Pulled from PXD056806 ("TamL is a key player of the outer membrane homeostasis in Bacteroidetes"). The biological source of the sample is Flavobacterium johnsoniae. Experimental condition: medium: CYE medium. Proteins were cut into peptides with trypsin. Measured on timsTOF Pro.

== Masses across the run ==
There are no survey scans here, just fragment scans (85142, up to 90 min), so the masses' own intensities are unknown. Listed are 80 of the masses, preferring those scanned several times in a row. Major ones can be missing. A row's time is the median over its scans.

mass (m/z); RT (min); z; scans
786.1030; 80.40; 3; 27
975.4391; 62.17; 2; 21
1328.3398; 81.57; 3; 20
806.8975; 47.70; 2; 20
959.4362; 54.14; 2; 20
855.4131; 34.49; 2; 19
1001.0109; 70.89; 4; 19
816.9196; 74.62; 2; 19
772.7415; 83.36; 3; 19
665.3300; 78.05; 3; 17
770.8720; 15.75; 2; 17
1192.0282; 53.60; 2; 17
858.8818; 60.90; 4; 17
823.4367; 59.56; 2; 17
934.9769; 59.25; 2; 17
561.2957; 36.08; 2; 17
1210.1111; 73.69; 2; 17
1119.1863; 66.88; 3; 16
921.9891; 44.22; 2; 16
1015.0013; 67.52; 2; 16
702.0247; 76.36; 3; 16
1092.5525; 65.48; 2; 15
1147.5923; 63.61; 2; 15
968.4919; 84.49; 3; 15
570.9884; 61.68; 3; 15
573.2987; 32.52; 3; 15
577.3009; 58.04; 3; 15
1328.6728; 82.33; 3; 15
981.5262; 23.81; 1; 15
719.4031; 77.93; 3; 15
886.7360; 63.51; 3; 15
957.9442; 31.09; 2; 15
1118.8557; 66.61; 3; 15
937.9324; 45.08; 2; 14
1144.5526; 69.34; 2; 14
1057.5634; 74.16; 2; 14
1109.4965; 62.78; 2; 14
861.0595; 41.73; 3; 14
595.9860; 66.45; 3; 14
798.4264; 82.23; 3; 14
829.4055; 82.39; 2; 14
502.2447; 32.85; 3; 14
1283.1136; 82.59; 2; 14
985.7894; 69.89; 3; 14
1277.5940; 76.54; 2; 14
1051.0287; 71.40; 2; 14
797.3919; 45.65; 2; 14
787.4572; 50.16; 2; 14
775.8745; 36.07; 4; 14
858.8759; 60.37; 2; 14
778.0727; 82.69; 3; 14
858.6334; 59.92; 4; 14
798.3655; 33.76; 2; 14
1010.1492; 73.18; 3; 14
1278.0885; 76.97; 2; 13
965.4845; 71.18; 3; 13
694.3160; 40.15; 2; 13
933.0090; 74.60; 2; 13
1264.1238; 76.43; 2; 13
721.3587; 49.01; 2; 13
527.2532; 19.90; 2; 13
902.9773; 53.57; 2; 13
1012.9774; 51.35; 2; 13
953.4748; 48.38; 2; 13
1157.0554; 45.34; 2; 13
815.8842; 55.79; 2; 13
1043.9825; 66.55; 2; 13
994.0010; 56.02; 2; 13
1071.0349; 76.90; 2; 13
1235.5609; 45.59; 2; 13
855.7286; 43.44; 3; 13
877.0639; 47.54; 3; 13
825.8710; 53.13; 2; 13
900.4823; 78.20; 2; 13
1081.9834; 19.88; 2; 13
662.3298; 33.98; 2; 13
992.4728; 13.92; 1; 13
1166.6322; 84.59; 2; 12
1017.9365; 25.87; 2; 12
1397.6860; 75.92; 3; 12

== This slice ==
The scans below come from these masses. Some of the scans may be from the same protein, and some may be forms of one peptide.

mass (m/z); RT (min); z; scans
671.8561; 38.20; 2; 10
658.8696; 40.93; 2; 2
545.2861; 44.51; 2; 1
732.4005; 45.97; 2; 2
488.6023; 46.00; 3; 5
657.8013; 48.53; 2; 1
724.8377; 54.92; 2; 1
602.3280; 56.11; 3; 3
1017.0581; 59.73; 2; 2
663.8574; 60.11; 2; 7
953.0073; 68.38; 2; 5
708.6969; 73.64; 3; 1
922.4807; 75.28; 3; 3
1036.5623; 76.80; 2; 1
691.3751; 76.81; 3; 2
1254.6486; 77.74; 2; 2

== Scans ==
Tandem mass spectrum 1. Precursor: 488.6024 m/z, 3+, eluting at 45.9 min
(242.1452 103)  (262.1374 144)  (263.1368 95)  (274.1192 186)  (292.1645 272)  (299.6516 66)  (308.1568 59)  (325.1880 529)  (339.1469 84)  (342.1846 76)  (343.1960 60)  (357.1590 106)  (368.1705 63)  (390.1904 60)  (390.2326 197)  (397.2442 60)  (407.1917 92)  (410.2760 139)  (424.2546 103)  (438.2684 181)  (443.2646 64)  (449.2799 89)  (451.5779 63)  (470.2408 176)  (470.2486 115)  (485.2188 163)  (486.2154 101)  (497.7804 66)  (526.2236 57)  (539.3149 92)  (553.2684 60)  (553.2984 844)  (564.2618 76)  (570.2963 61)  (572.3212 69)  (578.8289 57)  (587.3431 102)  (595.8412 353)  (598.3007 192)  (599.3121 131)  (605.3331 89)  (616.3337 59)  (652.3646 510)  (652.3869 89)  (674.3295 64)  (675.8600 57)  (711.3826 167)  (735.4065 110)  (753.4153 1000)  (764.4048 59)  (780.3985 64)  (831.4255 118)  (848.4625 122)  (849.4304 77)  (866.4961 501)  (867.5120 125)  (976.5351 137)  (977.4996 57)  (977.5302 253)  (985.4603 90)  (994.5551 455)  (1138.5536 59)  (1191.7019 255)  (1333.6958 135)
Suggested sequence: IC[Carbamidomethyl]PVQITVYKDK
Estimated probability: 99%
Alternative assignments: none
Peaks accounted for: 262.1374 -> y2, 263.1368 -> internal-VY, 274.1192 -> b2, 292.1645 -> internal-YK, 325.1880 -> internal-PVQ, 343.1960 -> internal-QIT, 357.1590 -> internal-C[Carbamidomethyl]PV, 390.2326 -> y3, 407.1917 -> internal-YKD, 438.2684 -> internal-PVQI, 470.2408 -> b4, 485.2188 -> internal-C[Carbamidomethyl]PVQ, 497.7804 -> y8++, 539.3149 -> internal-PVQIT, 553.2984 -> y4, 595.8412 -> y10++, 598.3007 -> b5, 652.3646 -> y5, 675.8600 -> y11++, 711.3826 -> b6, 735.4065 -> y6-H2O, 753.4153 -> y6, 866.4961 -> y7, 976.5351 -> y8-H2O, 977.5302 -> y8-NH3, 994.5551 -> y8, 1333.6958 -> y11-NH3

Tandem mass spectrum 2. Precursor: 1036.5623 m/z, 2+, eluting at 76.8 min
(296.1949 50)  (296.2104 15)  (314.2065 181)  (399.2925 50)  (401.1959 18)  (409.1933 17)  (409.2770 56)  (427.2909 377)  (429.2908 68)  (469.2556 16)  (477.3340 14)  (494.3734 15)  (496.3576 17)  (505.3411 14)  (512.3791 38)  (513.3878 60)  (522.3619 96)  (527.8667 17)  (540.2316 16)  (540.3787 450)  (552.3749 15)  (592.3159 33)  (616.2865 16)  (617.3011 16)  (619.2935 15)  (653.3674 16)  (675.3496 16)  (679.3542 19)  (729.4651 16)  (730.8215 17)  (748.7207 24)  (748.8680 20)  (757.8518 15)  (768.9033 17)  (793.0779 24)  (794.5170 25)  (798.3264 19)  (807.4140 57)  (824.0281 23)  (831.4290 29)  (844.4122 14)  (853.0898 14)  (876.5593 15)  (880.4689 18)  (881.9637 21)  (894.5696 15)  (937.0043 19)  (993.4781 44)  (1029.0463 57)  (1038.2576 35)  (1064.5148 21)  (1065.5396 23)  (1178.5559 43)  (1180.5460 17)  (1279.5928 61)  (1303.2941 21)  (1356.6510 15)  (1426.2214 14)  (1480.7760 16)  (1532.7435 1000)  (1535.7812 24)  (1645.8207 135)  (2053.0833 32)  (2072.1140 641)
Suggested sequence: SILLLPGVTNAGEGASGFNVR
Estimated probability: 99%
Alternative assignments: none
Peaks accounted for: 296.1949 -> b3-H2O, 314.2065 -> b3, 409.2770 -> b4-H2O, 427.2909 -> b4, 512.3791 -> a5, 522.3619 -> b5-H2O, 540.3787 -> b5, 592.3159 -> y5, 679.3542 -> y6, 807.4140 -> y8, 876.5593 -> b9-H2O, 894.5696 -> b9, 993.4781 -> y10, 1064.5148 -> y11, 1178.5559 -> y12, 1279.5928 -> y13, 1480.7760 -> b16, 1532.7435 -> y16, 1645.8207 -> y17, 2072.1140 -> p

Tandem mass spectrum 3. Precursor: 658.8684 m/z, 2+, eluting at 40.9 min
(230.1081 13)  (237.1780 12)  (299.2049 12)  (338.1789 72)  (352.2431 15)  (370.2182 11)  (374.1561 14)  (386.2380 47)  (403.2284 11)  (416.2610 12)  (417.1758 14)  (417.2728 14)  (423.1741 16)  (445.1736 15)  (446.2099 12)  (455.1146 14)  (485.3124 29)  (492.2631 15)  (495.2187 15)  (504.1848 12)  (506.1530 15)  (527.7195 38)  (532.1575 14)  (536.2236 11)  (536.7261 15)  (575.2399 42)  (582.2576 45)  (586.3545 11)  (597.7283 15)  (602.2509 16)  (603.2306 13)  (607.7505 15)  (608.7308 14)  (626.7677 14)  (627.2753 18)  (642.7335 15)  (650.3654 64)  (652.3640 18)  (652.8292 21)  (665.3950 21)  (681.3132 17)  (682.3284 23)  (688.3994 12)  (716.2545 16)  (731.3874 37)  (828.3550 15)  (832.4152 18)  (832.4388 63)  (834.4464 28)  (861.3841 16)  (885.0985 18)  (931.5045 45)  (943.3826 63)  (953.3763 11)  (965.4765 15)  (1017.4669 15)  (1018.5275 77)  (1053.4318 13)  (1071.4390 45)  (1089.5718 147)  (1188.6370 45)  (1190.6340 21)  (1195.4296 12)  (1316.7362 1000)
Suggested sequence: KVASVTWEQIR
Estimated probability: 99%
Alternative assignments: none
Peaks accounted for: 299.2049 -> b3, 386.2380 -> b4, 416.2610 -> y3, 417.1758 -> internal-TWE, 485.3124 -> b5, 586.3545 -> b6, 650.3654 -> p-NH3++, 731.3874 -> y5, 832.4388 -> y6, 931.5045 -> y7, 1018.5275 -> y8, 1089.5718 -> y9, 1188.6370 -> y10, 1316.7362 -> p

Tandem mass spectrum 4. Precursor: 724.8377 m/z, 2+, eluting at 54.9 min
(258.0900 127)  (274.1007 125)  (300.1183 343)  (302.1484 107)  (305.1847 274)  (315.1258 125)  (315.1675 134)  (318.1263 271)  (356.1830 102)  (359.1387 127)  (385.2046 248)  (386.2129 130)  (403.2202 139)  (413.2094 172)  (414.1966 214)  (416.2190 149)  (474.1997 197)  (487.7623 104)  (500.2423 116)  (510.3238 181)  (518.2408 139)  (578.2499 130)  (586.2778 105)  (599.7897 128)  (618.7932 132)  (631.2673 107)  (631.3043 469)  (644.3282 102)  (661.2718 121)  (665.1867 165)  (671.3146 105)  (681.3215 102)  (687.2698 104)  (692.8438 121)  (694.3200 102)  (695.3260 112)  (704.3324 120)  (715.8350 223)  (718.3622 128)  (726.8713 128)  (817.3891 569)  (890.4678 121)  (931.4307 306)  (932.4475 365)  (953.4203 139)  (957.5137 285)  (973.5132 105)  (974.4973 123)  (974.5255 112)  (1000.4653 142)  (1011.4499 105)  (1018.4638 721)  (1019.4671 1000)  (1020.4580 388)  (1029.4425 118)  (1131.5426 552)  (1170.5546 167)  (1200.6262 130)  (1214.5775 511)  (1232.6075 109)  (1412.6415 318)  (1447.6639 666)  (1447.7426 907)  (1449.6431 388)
Suggested sequence: TDTISNWYYSAK
Estimated probability: 99%
Alternative assignments: none
Peaks accounted for: 300.1183 -> b3-H2O, 305.1847 -> y3, 315.1675 -> internal-ISN, 318.1263 -> b3, 413.2094 -> b4-H2O, 500.2423 -> b5-H2O, 518.2408 -> b5, 631.3043 -> y5, 715.8350 -> p-H2O++, 817.3891 -> y6, 931.4307 -> y7, 1000.4653 -> y8-H2O, 1018.4638 -> y8, 1131.5426 -> y9, 1214.5775 -> y10-H2O, 1232.6075 -> y10

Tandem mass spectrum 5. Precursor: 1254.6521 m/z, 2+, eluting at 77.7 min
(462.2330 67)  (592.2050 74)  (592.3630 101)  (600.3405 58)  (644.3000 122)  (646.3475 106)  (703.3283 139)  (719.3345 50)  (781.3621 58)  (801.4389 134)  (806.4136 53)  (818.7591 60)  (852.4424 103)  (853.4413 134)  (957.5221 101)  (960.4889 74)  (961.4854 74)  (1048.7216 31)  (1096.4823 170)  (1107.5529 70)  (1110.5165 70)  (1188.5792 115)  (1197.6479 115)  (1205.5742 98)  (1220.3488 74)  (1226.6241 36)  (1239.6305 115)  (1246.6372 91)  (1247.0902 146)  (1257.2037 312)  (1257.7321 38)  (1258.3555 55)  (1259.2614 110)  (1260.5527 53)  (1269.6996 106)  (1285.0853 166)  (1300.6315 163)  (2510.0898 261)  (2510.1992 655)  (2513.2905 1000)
Suggested sequence: DVAISRPFAPAYIFLGAGAENSNK
Estimated probability: 60%
Alternative assignments: none
Peaks accounted for: 462.2330 -> y4, 644.3000 -> y6-H2O, 719.3345 -> y7, 957.5221 -> b9, 960.4889 -> y10, 961.4854 -> y10 iso1, 1107.5529 -> y11

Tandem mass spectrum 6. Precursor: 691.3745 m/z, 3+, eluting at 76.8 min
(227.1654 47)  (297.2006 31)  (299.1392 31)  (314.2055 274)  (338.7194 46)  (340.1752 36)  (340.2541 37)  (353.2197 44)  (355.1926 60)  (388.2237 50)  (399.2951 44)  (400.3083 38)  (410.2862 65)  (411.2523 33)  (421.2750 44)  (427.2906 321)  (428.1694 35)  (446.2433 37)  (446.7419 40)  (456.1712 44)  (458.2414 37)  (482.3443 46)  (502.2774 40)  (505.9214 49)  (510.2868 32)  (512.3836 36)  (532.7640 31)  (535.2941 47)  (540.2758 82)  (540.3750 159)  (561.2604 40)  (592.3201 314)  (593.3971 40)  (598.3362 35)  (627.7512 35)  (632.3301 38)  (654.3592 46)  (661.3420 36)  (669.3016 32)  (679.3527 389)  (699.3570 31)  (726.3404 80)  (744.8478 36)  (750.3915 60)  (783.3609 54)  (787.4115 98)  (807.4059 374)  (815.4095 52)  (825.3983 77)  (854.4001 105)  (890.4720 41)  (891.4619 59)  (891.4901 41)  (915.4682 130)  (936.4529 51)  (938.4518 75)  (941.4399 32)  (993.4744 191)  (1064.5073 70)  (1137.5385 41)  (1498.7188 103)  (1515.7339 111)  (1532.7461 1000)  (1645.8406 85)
The same neutral mass as scan 2, in a different charge state and at about the same time. Recurring here: scan 2's b5, y5, y6, y8, y10, y11, y16 and y17.
Suggested sequence: SILLLPGVTNAGEGASGFNVR
Estimated probability: 99%
Alternative assignments: none
Peaks accounted for: 314.2055 -> b3, 340.1752 -> y6++, 388.2237 -> y3, 399.2951 -> a4, 427.2906 -> b4, 512.3836 -> a5, 532.7640 -> y11++, 535.2941 -> y4, 540.2758 -> internal-PGVTNA, 540.3750 -> b5, 592.3201 -> y5, 661.3420 -> y6-H2O, 679.3527 -> y6, 750.3915 -> y7, 807.4059 -> y8, 936.4529 -> y9, 993.4744 -> y10, 1064.5073 -> y11, 1515.7339 -> y16-NH3, 1532.7461 -> y16, 1645.8406 -> y17

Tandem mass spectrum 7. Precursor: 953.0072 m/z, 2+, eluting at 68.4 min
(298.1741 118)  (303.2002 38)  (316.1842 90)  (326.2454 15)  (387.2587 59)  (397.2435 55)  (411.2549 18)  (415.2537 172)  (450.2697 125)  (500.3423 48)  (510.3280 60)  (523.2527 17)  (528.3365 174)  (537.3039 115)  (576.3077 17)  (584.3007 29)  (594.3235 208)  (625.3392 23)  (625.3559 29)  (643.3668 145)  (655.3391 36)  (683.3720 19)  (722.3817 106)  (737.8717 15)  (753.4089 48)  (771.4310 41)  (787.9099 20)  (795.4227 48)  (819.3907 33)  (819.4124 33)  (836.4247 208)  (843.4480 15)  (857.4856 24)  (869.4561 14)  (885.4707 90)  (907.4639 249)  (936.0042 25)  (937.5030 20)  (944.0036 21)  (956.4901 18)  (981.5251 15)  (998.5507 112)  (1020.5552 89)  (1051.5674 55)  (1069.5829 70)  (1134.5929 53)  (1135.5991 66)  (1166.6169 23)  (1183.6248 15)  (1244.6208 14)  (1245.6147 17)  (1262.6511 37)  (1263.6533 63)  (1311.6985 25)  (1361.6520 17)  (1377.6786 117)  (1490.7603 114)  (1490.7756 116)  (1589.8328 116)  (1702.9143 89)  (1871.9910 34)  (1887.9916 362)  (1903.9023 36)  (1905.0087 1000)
Suggested sequence: TTLVLDQNLANQGSFGVK
Estimated probability: 99%
Alternative assignments: none
Peaks accounted for: 298.1741 -> b3-H2O, 303.2002 -> y3, 316.1842 -> b3, 326.2454 -> internal-LVL, 387.2587 -> a4, 397.2435 -> b4-H2O, 415.2537 -> b4, 450.2697 -> y4, 500.3423 -> a5, 510.3280 -> b5-H2O, 528.3365 -> b5, 537.3039 -> y5, 576.3077 -> y6-H2O, 594.3235 -> y6, 625.3559 -> b6-H2O, 643.3668 -> b6, 722.3817 -> y7, 753.4089 -> b7-H2O, 771.4310 -> b7, 795.4227 -> y15++, 819.3907 -> y8-NH3, 836.4247 -> y8, 843.4480 -> y16-NH3++, 885.4707 -> b8, 907.4639 -> y9, 944.0036 -> p-H2O++, 981.5251 -> b9-NH3, 998.5507 -> b9, 1020.5552 -> y10, 1051.5674 -> b10-H2O, 1069.5829 -> b10, 1134.5929 -> y11, 1135.5991 -> y11 iso1, 1166.6169 -> b11-NH3, 1183.6248 -> b11, 1244.6208 -> y12-H2O, 1245.6147 -> y12-NH3, 1262.6511 -> y12, 1311.6985 -> b12, 1377.6786 -> y13, 1490.7603 -> y14, 1589.8328 -> y15, 1702.9143 -> y16, 1905.0087 -> p

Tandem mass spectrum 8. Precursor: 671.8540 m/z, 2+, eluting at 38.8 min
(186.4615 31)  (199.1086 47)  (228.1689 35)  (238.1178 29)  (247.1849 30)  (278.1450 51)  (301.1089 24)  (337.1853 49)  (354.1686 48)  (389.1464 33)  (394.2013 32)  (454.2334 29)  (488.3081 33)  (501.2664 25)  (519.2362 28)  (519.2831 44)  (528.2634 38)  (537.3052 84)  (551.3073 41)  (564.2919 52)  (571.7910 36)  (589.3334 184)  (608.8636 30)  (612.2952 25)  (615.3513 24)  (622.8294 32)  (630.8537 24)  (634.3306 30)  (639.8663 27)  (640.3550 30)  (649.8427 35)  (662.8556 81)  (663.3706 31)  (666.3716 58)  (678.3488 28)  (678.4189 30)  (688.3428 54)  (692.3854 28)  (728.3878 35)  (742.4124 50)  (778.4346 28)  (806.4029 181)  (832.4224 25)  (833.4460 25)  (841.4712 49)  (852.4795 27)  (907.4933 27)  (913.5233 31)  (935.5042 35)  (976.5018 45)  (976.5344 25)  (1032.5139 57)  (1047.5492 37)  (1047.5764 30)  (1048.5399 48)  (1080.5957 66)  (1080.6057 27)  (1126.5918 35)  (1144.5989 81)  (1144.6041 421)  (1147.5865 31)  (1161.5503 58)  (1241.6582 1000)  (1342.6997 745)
Suggested sequence: TPPAAVQLM[Oxidation]EAAK
Estimated probability: 99%
Alternative assignments: none
Peaks accounted for: 199.1086 -> b2, 278.1450 -> b3-H2O, 337.1853 -> internal-PPAA, 501.2664 -> y5-CH4SO, 519.2831 -> b6-H2O, 537.3052 -> b6, 564.2919 -> y11-NH3++, 662.8556 -> p-H2O++, 678.3488 -> y6, 742.4124 -> y7-CH4SO, 778.4346 -> b8, 806.4029 -> y7, 976.5018 -> y9, 1047.5492 -> y10, 1080.6057 -> y11-CH4SO, 1126.5918 -> y11-H2O, 1144.6041 -> y11, 1241.6582 -> y12, 1342.6997 -> p

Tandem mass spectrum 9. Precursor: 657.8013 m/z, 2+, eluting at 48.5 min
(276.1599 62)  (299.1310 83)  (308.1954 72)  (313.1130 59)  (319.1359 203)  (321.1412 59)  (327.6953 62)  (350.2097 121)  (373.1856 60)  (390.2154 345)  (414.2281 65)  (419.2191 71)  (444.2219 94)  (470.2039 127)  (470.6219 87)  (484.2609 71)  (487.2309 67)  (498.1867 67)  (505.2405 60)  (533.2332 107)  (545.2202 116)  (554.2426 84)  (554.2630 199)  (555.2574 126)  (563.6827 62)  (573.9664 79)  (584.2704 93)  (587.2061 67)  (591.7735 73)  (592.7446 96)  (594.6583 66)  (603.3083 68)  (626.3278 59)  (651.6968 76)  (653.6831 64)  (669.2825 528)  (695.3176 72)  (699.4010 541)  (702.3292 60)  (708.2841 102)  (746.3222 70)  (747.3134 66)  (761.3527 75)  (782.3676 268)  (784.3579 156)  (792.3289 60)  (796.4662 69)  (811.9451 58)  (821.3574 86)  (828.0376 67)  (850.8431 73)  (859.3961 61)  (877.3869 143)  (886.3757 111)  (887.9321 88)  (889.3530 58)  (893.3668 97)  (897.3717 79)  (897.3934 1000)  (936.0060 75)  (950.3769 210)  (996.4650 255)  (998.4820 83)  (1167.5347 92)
Suggested sequence: FGNVDIDYDTR
Estimated probability: 99%
Alternative assignments: none
Peaks accounted for: 319.1359 -> b3, 373.1856 -> y3-H2O, 533.2332 -> b5, 554.2630 -> y4, 584.2704 -> y10++, 669.2825 -> y5, 761.3527 -> b7, 782.3676 -> y6, 897.3934 -> y7, 996.4650 -> y8, 1167.5347 -> y10
Apparently also in the isolation window: FGGKDTDGDGIYDKDDAC[Carbamidomethyl]PDVAGLK [z=4] - 390.2154 -> b4, 505.2405 -> b5, 699.4010 -> y7, 893.3668 -> b9

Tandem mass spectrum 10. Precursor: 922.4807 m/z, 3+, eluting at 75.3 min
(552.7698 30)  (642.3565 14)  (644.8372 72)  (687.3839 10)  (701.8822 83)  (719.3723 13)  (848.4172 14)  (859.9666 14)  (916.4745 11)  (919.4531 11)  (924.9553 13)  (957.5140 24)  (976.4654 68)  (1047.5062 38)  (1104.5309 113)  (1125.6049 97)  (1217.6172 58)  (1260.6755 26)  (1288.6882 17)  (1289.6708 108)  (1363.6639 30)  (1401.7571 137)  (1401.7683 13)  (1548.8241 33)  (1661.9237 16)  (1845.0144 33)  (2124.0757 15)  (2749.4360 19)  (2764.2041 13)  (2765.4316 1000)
Suggested sequence: DVAISRPFAPAYIFLGAGAENSNKEK
Estimated probability: 90%
Alternative assignments: none
Peaks accounted for: 552.7698 -> y11++, 642.3565 -> b6, 644.8372 -> b12++, 719.3723 -> y6, 848.4172 -> y7, 859.9666 -> b16++, 916.4745 -> p-H2O+++, 919.4531 -> y8, 957.5140 -> b9, 976.4654 -> y9, 1047.5062 -> y10, 1104.5309 -> y11, 1125.6049 -> b11, 1217.6172 -> y12, 1260.6755 -> a12, 1288.6882 -> b12, 1401.7571 -> b13, 1548.8241 -> b14, 1661.9237 -> b15, 2124.0757 -> y20, 2765.4316 -> p

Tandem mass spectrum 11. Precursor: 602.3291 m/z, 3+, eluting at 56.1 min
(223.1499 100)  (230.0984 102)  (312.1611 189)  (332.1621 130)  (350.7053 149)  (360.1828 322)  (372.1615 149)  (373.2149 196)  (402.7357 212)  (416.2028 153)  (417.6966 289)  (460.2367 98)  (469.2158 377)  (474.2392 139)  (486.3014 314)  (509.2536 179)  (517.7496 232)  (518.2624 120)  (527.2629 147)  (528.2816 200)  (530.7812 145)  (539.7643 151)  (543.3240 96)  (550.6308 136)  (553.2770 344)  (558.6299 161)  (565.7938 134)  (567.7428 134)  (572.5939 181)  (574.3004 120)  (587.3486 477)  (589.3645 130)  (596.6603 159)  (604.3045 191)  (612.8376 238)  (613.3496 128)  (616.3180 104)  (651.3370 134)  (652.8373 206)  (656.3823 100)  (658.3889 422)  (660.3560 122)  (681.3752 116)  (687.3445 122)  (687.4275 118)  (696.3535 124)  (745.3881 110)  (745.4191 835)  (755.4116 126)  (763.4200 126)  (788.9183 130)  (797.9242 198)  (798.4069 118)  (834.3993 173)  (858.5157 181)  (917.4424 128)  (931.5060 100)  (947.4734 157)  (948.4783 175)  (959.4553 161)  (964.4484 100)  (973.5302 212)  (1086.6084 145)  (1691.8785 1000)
Suggested sequence: LPAYHHLDISATLTPR
Estimated probability: 99%
Alternative assignments: none
Peaks accounted for: 332.1621 -> internal-PAY, 360.1828 -> b6++, 373.2149 -> y3, 469.2158 -> internal-PAYH, 474.2392 -> b8++, 486.3014 -> y4, 530.7812 -> b9++, 574.3004 -> b10++, 587.3486 -> y5, 596.6603 -> p-NH3+++, 651.3370 -> b12-H2O++, 658.3889 -> y6, 745.4191 -> y7, 788.9183 -> y14-H2O++, 797.9242 -> y14++, 858.5157 -> y8, 947.4734 -> b8, 948.4783 -> b8 iso1, 973.5302 -> y9, 1086.6084 -> y10, 1691.8785 -> y15

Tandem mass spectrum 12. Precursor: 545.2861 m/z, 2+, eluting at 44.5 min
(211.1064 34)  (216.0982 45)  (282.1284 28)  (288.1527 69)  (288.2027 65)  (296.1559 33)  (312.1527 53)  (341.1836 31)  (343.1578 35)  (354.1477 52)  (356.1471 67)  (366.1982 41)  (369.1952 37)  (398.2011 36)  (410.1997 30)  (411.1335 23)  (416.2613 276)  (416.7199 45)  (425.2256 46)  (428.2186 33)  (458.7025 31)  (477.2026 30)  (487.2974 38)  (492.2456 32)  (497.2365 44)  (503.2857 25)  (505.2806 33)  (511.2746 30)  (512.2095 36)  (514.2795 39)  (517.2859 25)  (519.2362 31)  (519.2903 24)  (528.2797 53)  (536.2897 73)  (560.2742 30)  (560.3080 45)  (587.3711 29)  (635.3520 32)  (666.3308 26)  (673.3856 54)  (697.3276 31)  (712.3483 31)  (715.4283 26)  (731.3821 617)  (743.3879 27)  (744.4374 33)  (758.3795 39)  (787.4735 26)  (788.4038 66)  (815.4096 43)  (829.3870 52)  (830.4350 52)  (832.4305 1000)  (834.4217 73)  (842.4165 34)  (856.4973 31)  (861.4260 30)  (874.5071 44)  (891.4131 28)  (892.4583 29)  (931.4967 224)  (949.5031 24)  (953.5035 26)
Against scan 3, this peptide measures about 227.16 Da lighter. Shared peaks include that scan's y3, y5, y6 and y7.
Suggested sequence: ASVTWEQIR
Estimated probability: 98%
Alternative assignments: none
Peaks accounted for: 288.1527 -> internal-SVT, 288.2027 -> y2, 341.1836 -> b4-H2O, 366.1982 -> y5++, 416.2613 -> y3, 416.7199 -> y6++, 528.2797 -> y4-NH3, 731.3821 -> y5, 815.4096 -> y6-NH3, 832.4305 -> y6, 931.4967 -> y7

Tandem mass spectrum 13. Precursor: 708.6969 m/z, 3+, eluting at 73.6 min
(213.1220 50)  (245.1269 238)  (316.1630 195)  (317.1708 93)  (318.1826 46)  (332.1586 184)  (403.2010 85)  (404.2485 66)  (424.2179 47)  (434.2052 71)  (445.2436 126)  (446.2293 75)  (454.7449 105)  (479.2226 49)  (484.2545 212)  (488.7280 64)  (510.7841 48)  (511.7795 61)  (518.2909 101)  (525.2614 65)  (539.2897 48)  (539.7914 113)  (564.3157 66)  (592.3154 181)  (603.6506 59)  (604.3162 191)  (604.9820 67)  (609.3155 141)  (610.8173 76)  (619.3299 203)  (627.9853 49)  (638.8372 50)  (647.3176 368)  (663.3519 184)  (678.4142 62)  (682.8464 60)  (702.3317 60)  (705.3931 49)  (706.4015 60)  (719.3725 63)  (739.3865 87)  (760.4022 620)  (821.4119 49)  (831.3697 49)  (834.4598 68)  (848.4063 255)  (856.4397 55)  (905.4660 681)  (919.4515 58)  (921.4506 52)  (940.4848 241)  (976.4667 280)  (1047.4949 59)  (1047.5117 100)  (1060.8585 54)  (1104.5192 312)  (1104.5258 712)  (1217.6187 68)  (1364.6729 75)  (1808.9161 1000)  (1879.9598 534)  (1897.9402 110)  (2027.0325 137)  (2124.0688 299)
Relative to scan 10, this peptide measures about 641.35 Da lighter. Recurring here: that scan's y6, y7, y8, y9, y10, y11 and y12. Moved by the same mass: scan 10's b9 to 316.1630 (b3 here), b11 to 484.2545 (b5 here), b13 to 760.4022 (b7 here).
Suggested sequence: PFAPAYIFLGAGAENSNKEK
Estimated probability: 99%
Alternative assignments: none
Peaks accounted for: 245.1269 -> b2, 316.1630 -> b3, 318.1826 -> internal-FLG, 332.1586 -> internal-PAY, 404.2485 -> y3, 445.2436 -> internal-PAYI, 484.2545 -> b5, 518.2909 -> y4, 592.3154 -> internal-PAYIF, 609.3155 -> y12++, 647.3176 -> b6, 682.8464 -> y13++, 702.3317 -> y6-NH3, 705.3931 -> internal-PAYIFL, 719.3725 -> y6, 739.3865 -> y14++, 760.4022 -> b7, 831.3697 -> y7-NH3, 848.4063 -> y7, 856.4397 -> y16++, 919.4515 -> y8, 940.4848 -> y18++, 976.4667 -> y9, 1047.5117 -> y10, 1104.5258 -> y11, 1217.6187 -> y12, 1364.6729 -> y13, 1808.9161 -> y17, 1879.9598 -> y18, 2027.0325 -> y19, 2124.0688 -> p

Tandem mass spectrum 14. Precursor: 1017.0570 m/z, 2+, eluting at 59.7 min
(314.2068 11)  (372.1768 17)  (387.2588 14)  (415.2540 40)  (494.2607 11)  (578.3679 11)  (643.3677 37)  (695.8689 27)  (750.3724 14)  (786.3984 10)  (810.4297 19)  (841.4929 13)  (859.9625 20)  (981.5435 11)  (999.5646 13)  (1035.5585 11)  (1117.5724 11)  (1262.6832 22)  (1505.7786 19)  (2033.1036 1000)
Relative to scan 7, the neutral mass is about 128.10 Da heavier. Shared peaks include scan 7's b4 and b6. Shifted by that mass: that scan's y4 to 578.3679 (y5 here), y9 to 1035.5585 (y10 here), y11 to 1262.6832 (y12 here), y13 to 1505.7786 (y14 here).
Suggested sequence: TTLVLDQNLANQGSFGVKK
Estimated probability: 90%
Alternative assignments: none
Peaks accounted for: 387.2588 -> a4, 415.2540 -> b4, 578.3679 -> y5, 643.3677 -> b6, 695.8689 -> y13++, 981.5435 -> b9-NH3, 1035.5585 -> y10, 1262.6832 -> y12, 1505.7786 -> y14, 2033.1036 -> p

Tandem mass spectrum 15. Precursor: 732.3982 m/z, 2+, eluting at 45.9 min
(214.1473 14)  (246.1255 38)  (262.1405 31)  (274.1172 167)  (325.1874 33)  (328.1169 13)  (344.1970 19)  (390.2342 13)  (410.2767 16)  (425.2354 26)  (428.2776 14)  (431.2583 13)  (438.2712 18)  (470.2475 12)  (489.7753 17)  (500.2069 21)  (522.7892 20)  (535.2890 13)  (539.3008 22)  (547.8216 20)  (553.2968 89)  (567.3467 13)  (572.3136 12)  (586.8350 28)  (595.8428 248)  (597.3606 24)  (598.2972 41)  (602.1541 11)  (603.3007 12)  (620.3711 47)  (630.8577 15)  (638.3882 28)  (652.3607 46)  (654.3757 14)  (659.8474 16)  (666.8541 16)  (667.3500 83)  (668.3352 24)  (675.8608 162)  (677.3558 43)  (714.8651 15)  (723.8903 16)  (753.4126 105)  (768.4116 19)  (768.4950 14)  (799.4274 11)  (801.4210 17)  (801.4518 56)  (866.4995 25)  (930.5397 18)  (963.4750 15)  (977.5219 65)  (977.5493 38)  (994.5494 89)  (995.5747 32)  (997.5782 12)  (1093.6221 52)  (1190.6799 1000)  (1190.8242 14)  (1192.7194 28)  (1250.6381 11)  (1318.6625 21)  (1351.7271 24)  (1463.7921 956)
The same neutral mass as scan 1, at another charge and at about the same time. Shared peaks include that scan's y3, y4, y5, y6, y7, y8, y10++ and y11++.
Suggested sequence: IC[Carbamidomethyl]PVQITVYKDK
Estimated probability: 99%
Alternative assignments: none
Peaks accounted for: 246.1255 -> a2, 262.1405 -> y2, 274.1172 -> b2, 325.1874 -> internal-PVQ, 390.2342 -> y3, 425.2354 -> y7-NH3++, 438.2712 -> internal-PVQI, 470.2475 -> b4, 535.2890 -> y4-H2O, 553.2968 -> y4, 586.8350 -> y10-H2O++, 595.8428 -> y10++, 598.2972 -> b5, 638.3882 -> internal-PVQITV, 652.3607 -> y5, 666.8541 -> y11-H2O++, 667.3500 -> y11-NH3++, 675.8608 -> y11++, 723.8903 -> p-NH3++, 753.4126 -> y6, 866.4995 -> y7, 977.5219 -> y8-NH3, 994.5494 -> y8, 1093.6221 -> y9, 1190.6799 -> y10, 1463.7921 -> p

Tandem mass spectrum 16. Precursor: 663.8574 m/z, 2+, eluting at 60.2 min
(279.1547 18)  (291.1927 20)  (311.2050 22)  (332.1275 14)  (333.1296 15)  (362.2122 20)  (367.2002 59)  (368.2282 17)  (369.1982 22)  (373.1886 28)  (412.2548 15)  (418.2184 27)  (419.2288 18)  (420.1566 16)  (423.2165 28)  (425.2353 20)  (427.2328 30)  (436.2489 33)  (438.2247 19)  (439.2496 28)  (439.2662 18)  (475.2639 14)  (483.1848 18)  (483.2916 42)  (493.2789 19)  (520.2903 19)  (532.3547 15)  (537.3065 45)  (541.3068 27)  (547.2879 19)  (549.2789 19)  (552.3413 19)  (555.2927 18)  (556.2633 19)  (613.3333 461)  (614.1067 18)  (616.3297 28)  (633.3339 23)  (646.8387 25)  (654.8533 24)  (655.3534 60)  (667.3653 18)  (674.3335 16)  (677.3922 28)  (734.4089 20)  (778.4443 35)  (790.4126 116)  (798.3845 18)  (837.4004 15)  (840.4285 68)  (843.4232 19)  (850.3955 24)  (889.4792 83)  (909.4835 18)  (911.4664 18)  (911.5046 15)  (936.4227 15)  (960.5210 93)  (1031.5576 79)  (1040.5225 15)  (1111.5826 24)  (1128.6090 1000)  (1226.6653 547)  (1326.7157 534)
Compared with scan 8, this peptide measures about 15.99 Da lighter. Recurring here: scan 8's b6 and b8. Moved by the same mass: that scan's y7 to 790.4126, y9 to 960.5210, y10 to 1031.5576, y11 to 1128.6090.
Suggested sequence: TPPAAVQLMEAAK
Estimated probability: 99%
Alternative assignments: none
Peaks accounted for: 332.1275 -> internal-MEA, 367.2002 -> b4, 373.1886 -> internal-QLM, 412.2548 -> internal-AVQL, 537.3065 -> b6, 549.2789 -> y5, 613.3333 -> y12++, 654.8533 -> p-H2O++, 655.3534 -> p-NH3++, 778.4443 -> b8, 790.4126 -> y7, 889.4792 -> y8, 909.4835 -> b9, 960.5210 -> y9, 1031.5576 -> y10, 1111.5826 -> y11-NH3, 1128.6090 -> y11, 1326.7157 -> p

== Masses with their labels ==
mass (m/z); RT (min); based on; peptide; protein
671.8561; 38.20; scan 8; TPPAAVQLM[Oxidation]EAAK; rplK
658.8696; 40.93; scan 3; KVASVTWEQIR; rplK
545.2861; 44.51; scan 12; ASVTWEQIR; rplK
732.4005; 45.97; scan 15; IC[Carbamidomethyl]PVQITVYKDK; rplK
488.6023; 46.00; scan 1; IC[Carbamidomethyl]PVQITVYKDK; rplK
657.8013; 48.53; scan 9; FGNVDIDYDTR; DUF3078 domain-containing protein (A5FJS1)
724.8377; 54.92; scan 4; TDTISNWYYSAK; DUF3078 domain-containing protein (A5FJS1)
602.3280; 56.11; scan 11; LPAYHHLDISATLTPR; isocitrate dehydrogenase (NADP(+)) (A5FHV3)
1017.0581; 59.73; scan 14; TTLVLDQNLANQGSFGVKK; DUF3078 domain-containing protein (A5FJS1)
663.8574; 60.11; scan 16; TPPAAVQLMEAAK; rplK
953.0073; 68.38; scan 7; TTLVLDQNLANQGSFGVK; DUF3078 domain-containing protein (A5FJS1)
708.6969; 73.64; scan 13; PFAPAYIFLGAGAENSNKEK; DUF3078 domain-containing protein (A5FJS1)
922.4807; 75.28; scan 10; DVAISRPFAPAYIFLGAGAENSNKEK; DUF3078 domain-containing protein (A5FJS1)
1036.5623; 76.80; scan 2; SILLLPGVTNAGEGASGFNVR; isocitrate dehydrogenase (NADP(+)) (A5FHV3)
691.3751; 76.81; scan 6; SILLLPGVTNAGEGASGFNVR; isocitrate dehydrogenase (NADP(+)) (A5FHV3)
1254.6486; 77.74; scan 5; DVAISRPFAPAYIFLGAGAENSNK (uncertain); DUF3078 domain-containing protein (A5FJS1), if the peptide is right

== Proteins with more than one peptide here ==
- Scans 1, 3, 8, 12, 15 and 16: 4 peptides of Large ribosomal subunit protein uL11 (rplK, A5FIK2). These scans cover residues 53-64, 72-84 and 96-106 of its 145 residues.
- Scans 2, 6 and 11: 2 peptides of isocitrate dehydrogenase (NADP(+)) (Fjoh_2180, A5FHV3). These scans cover residues 150-170 and 720-735 of its 793 residues.
- Scans 4, 7, 9, 10, 13 and 14: 6 peptides of DUF3078 domain-containing protein (Fjoh_1522, A5FJS1). These scans cover residues 120-131, 148-173, 186-204 and 262-272 of its 333 residues. Scan 5 may belong here too.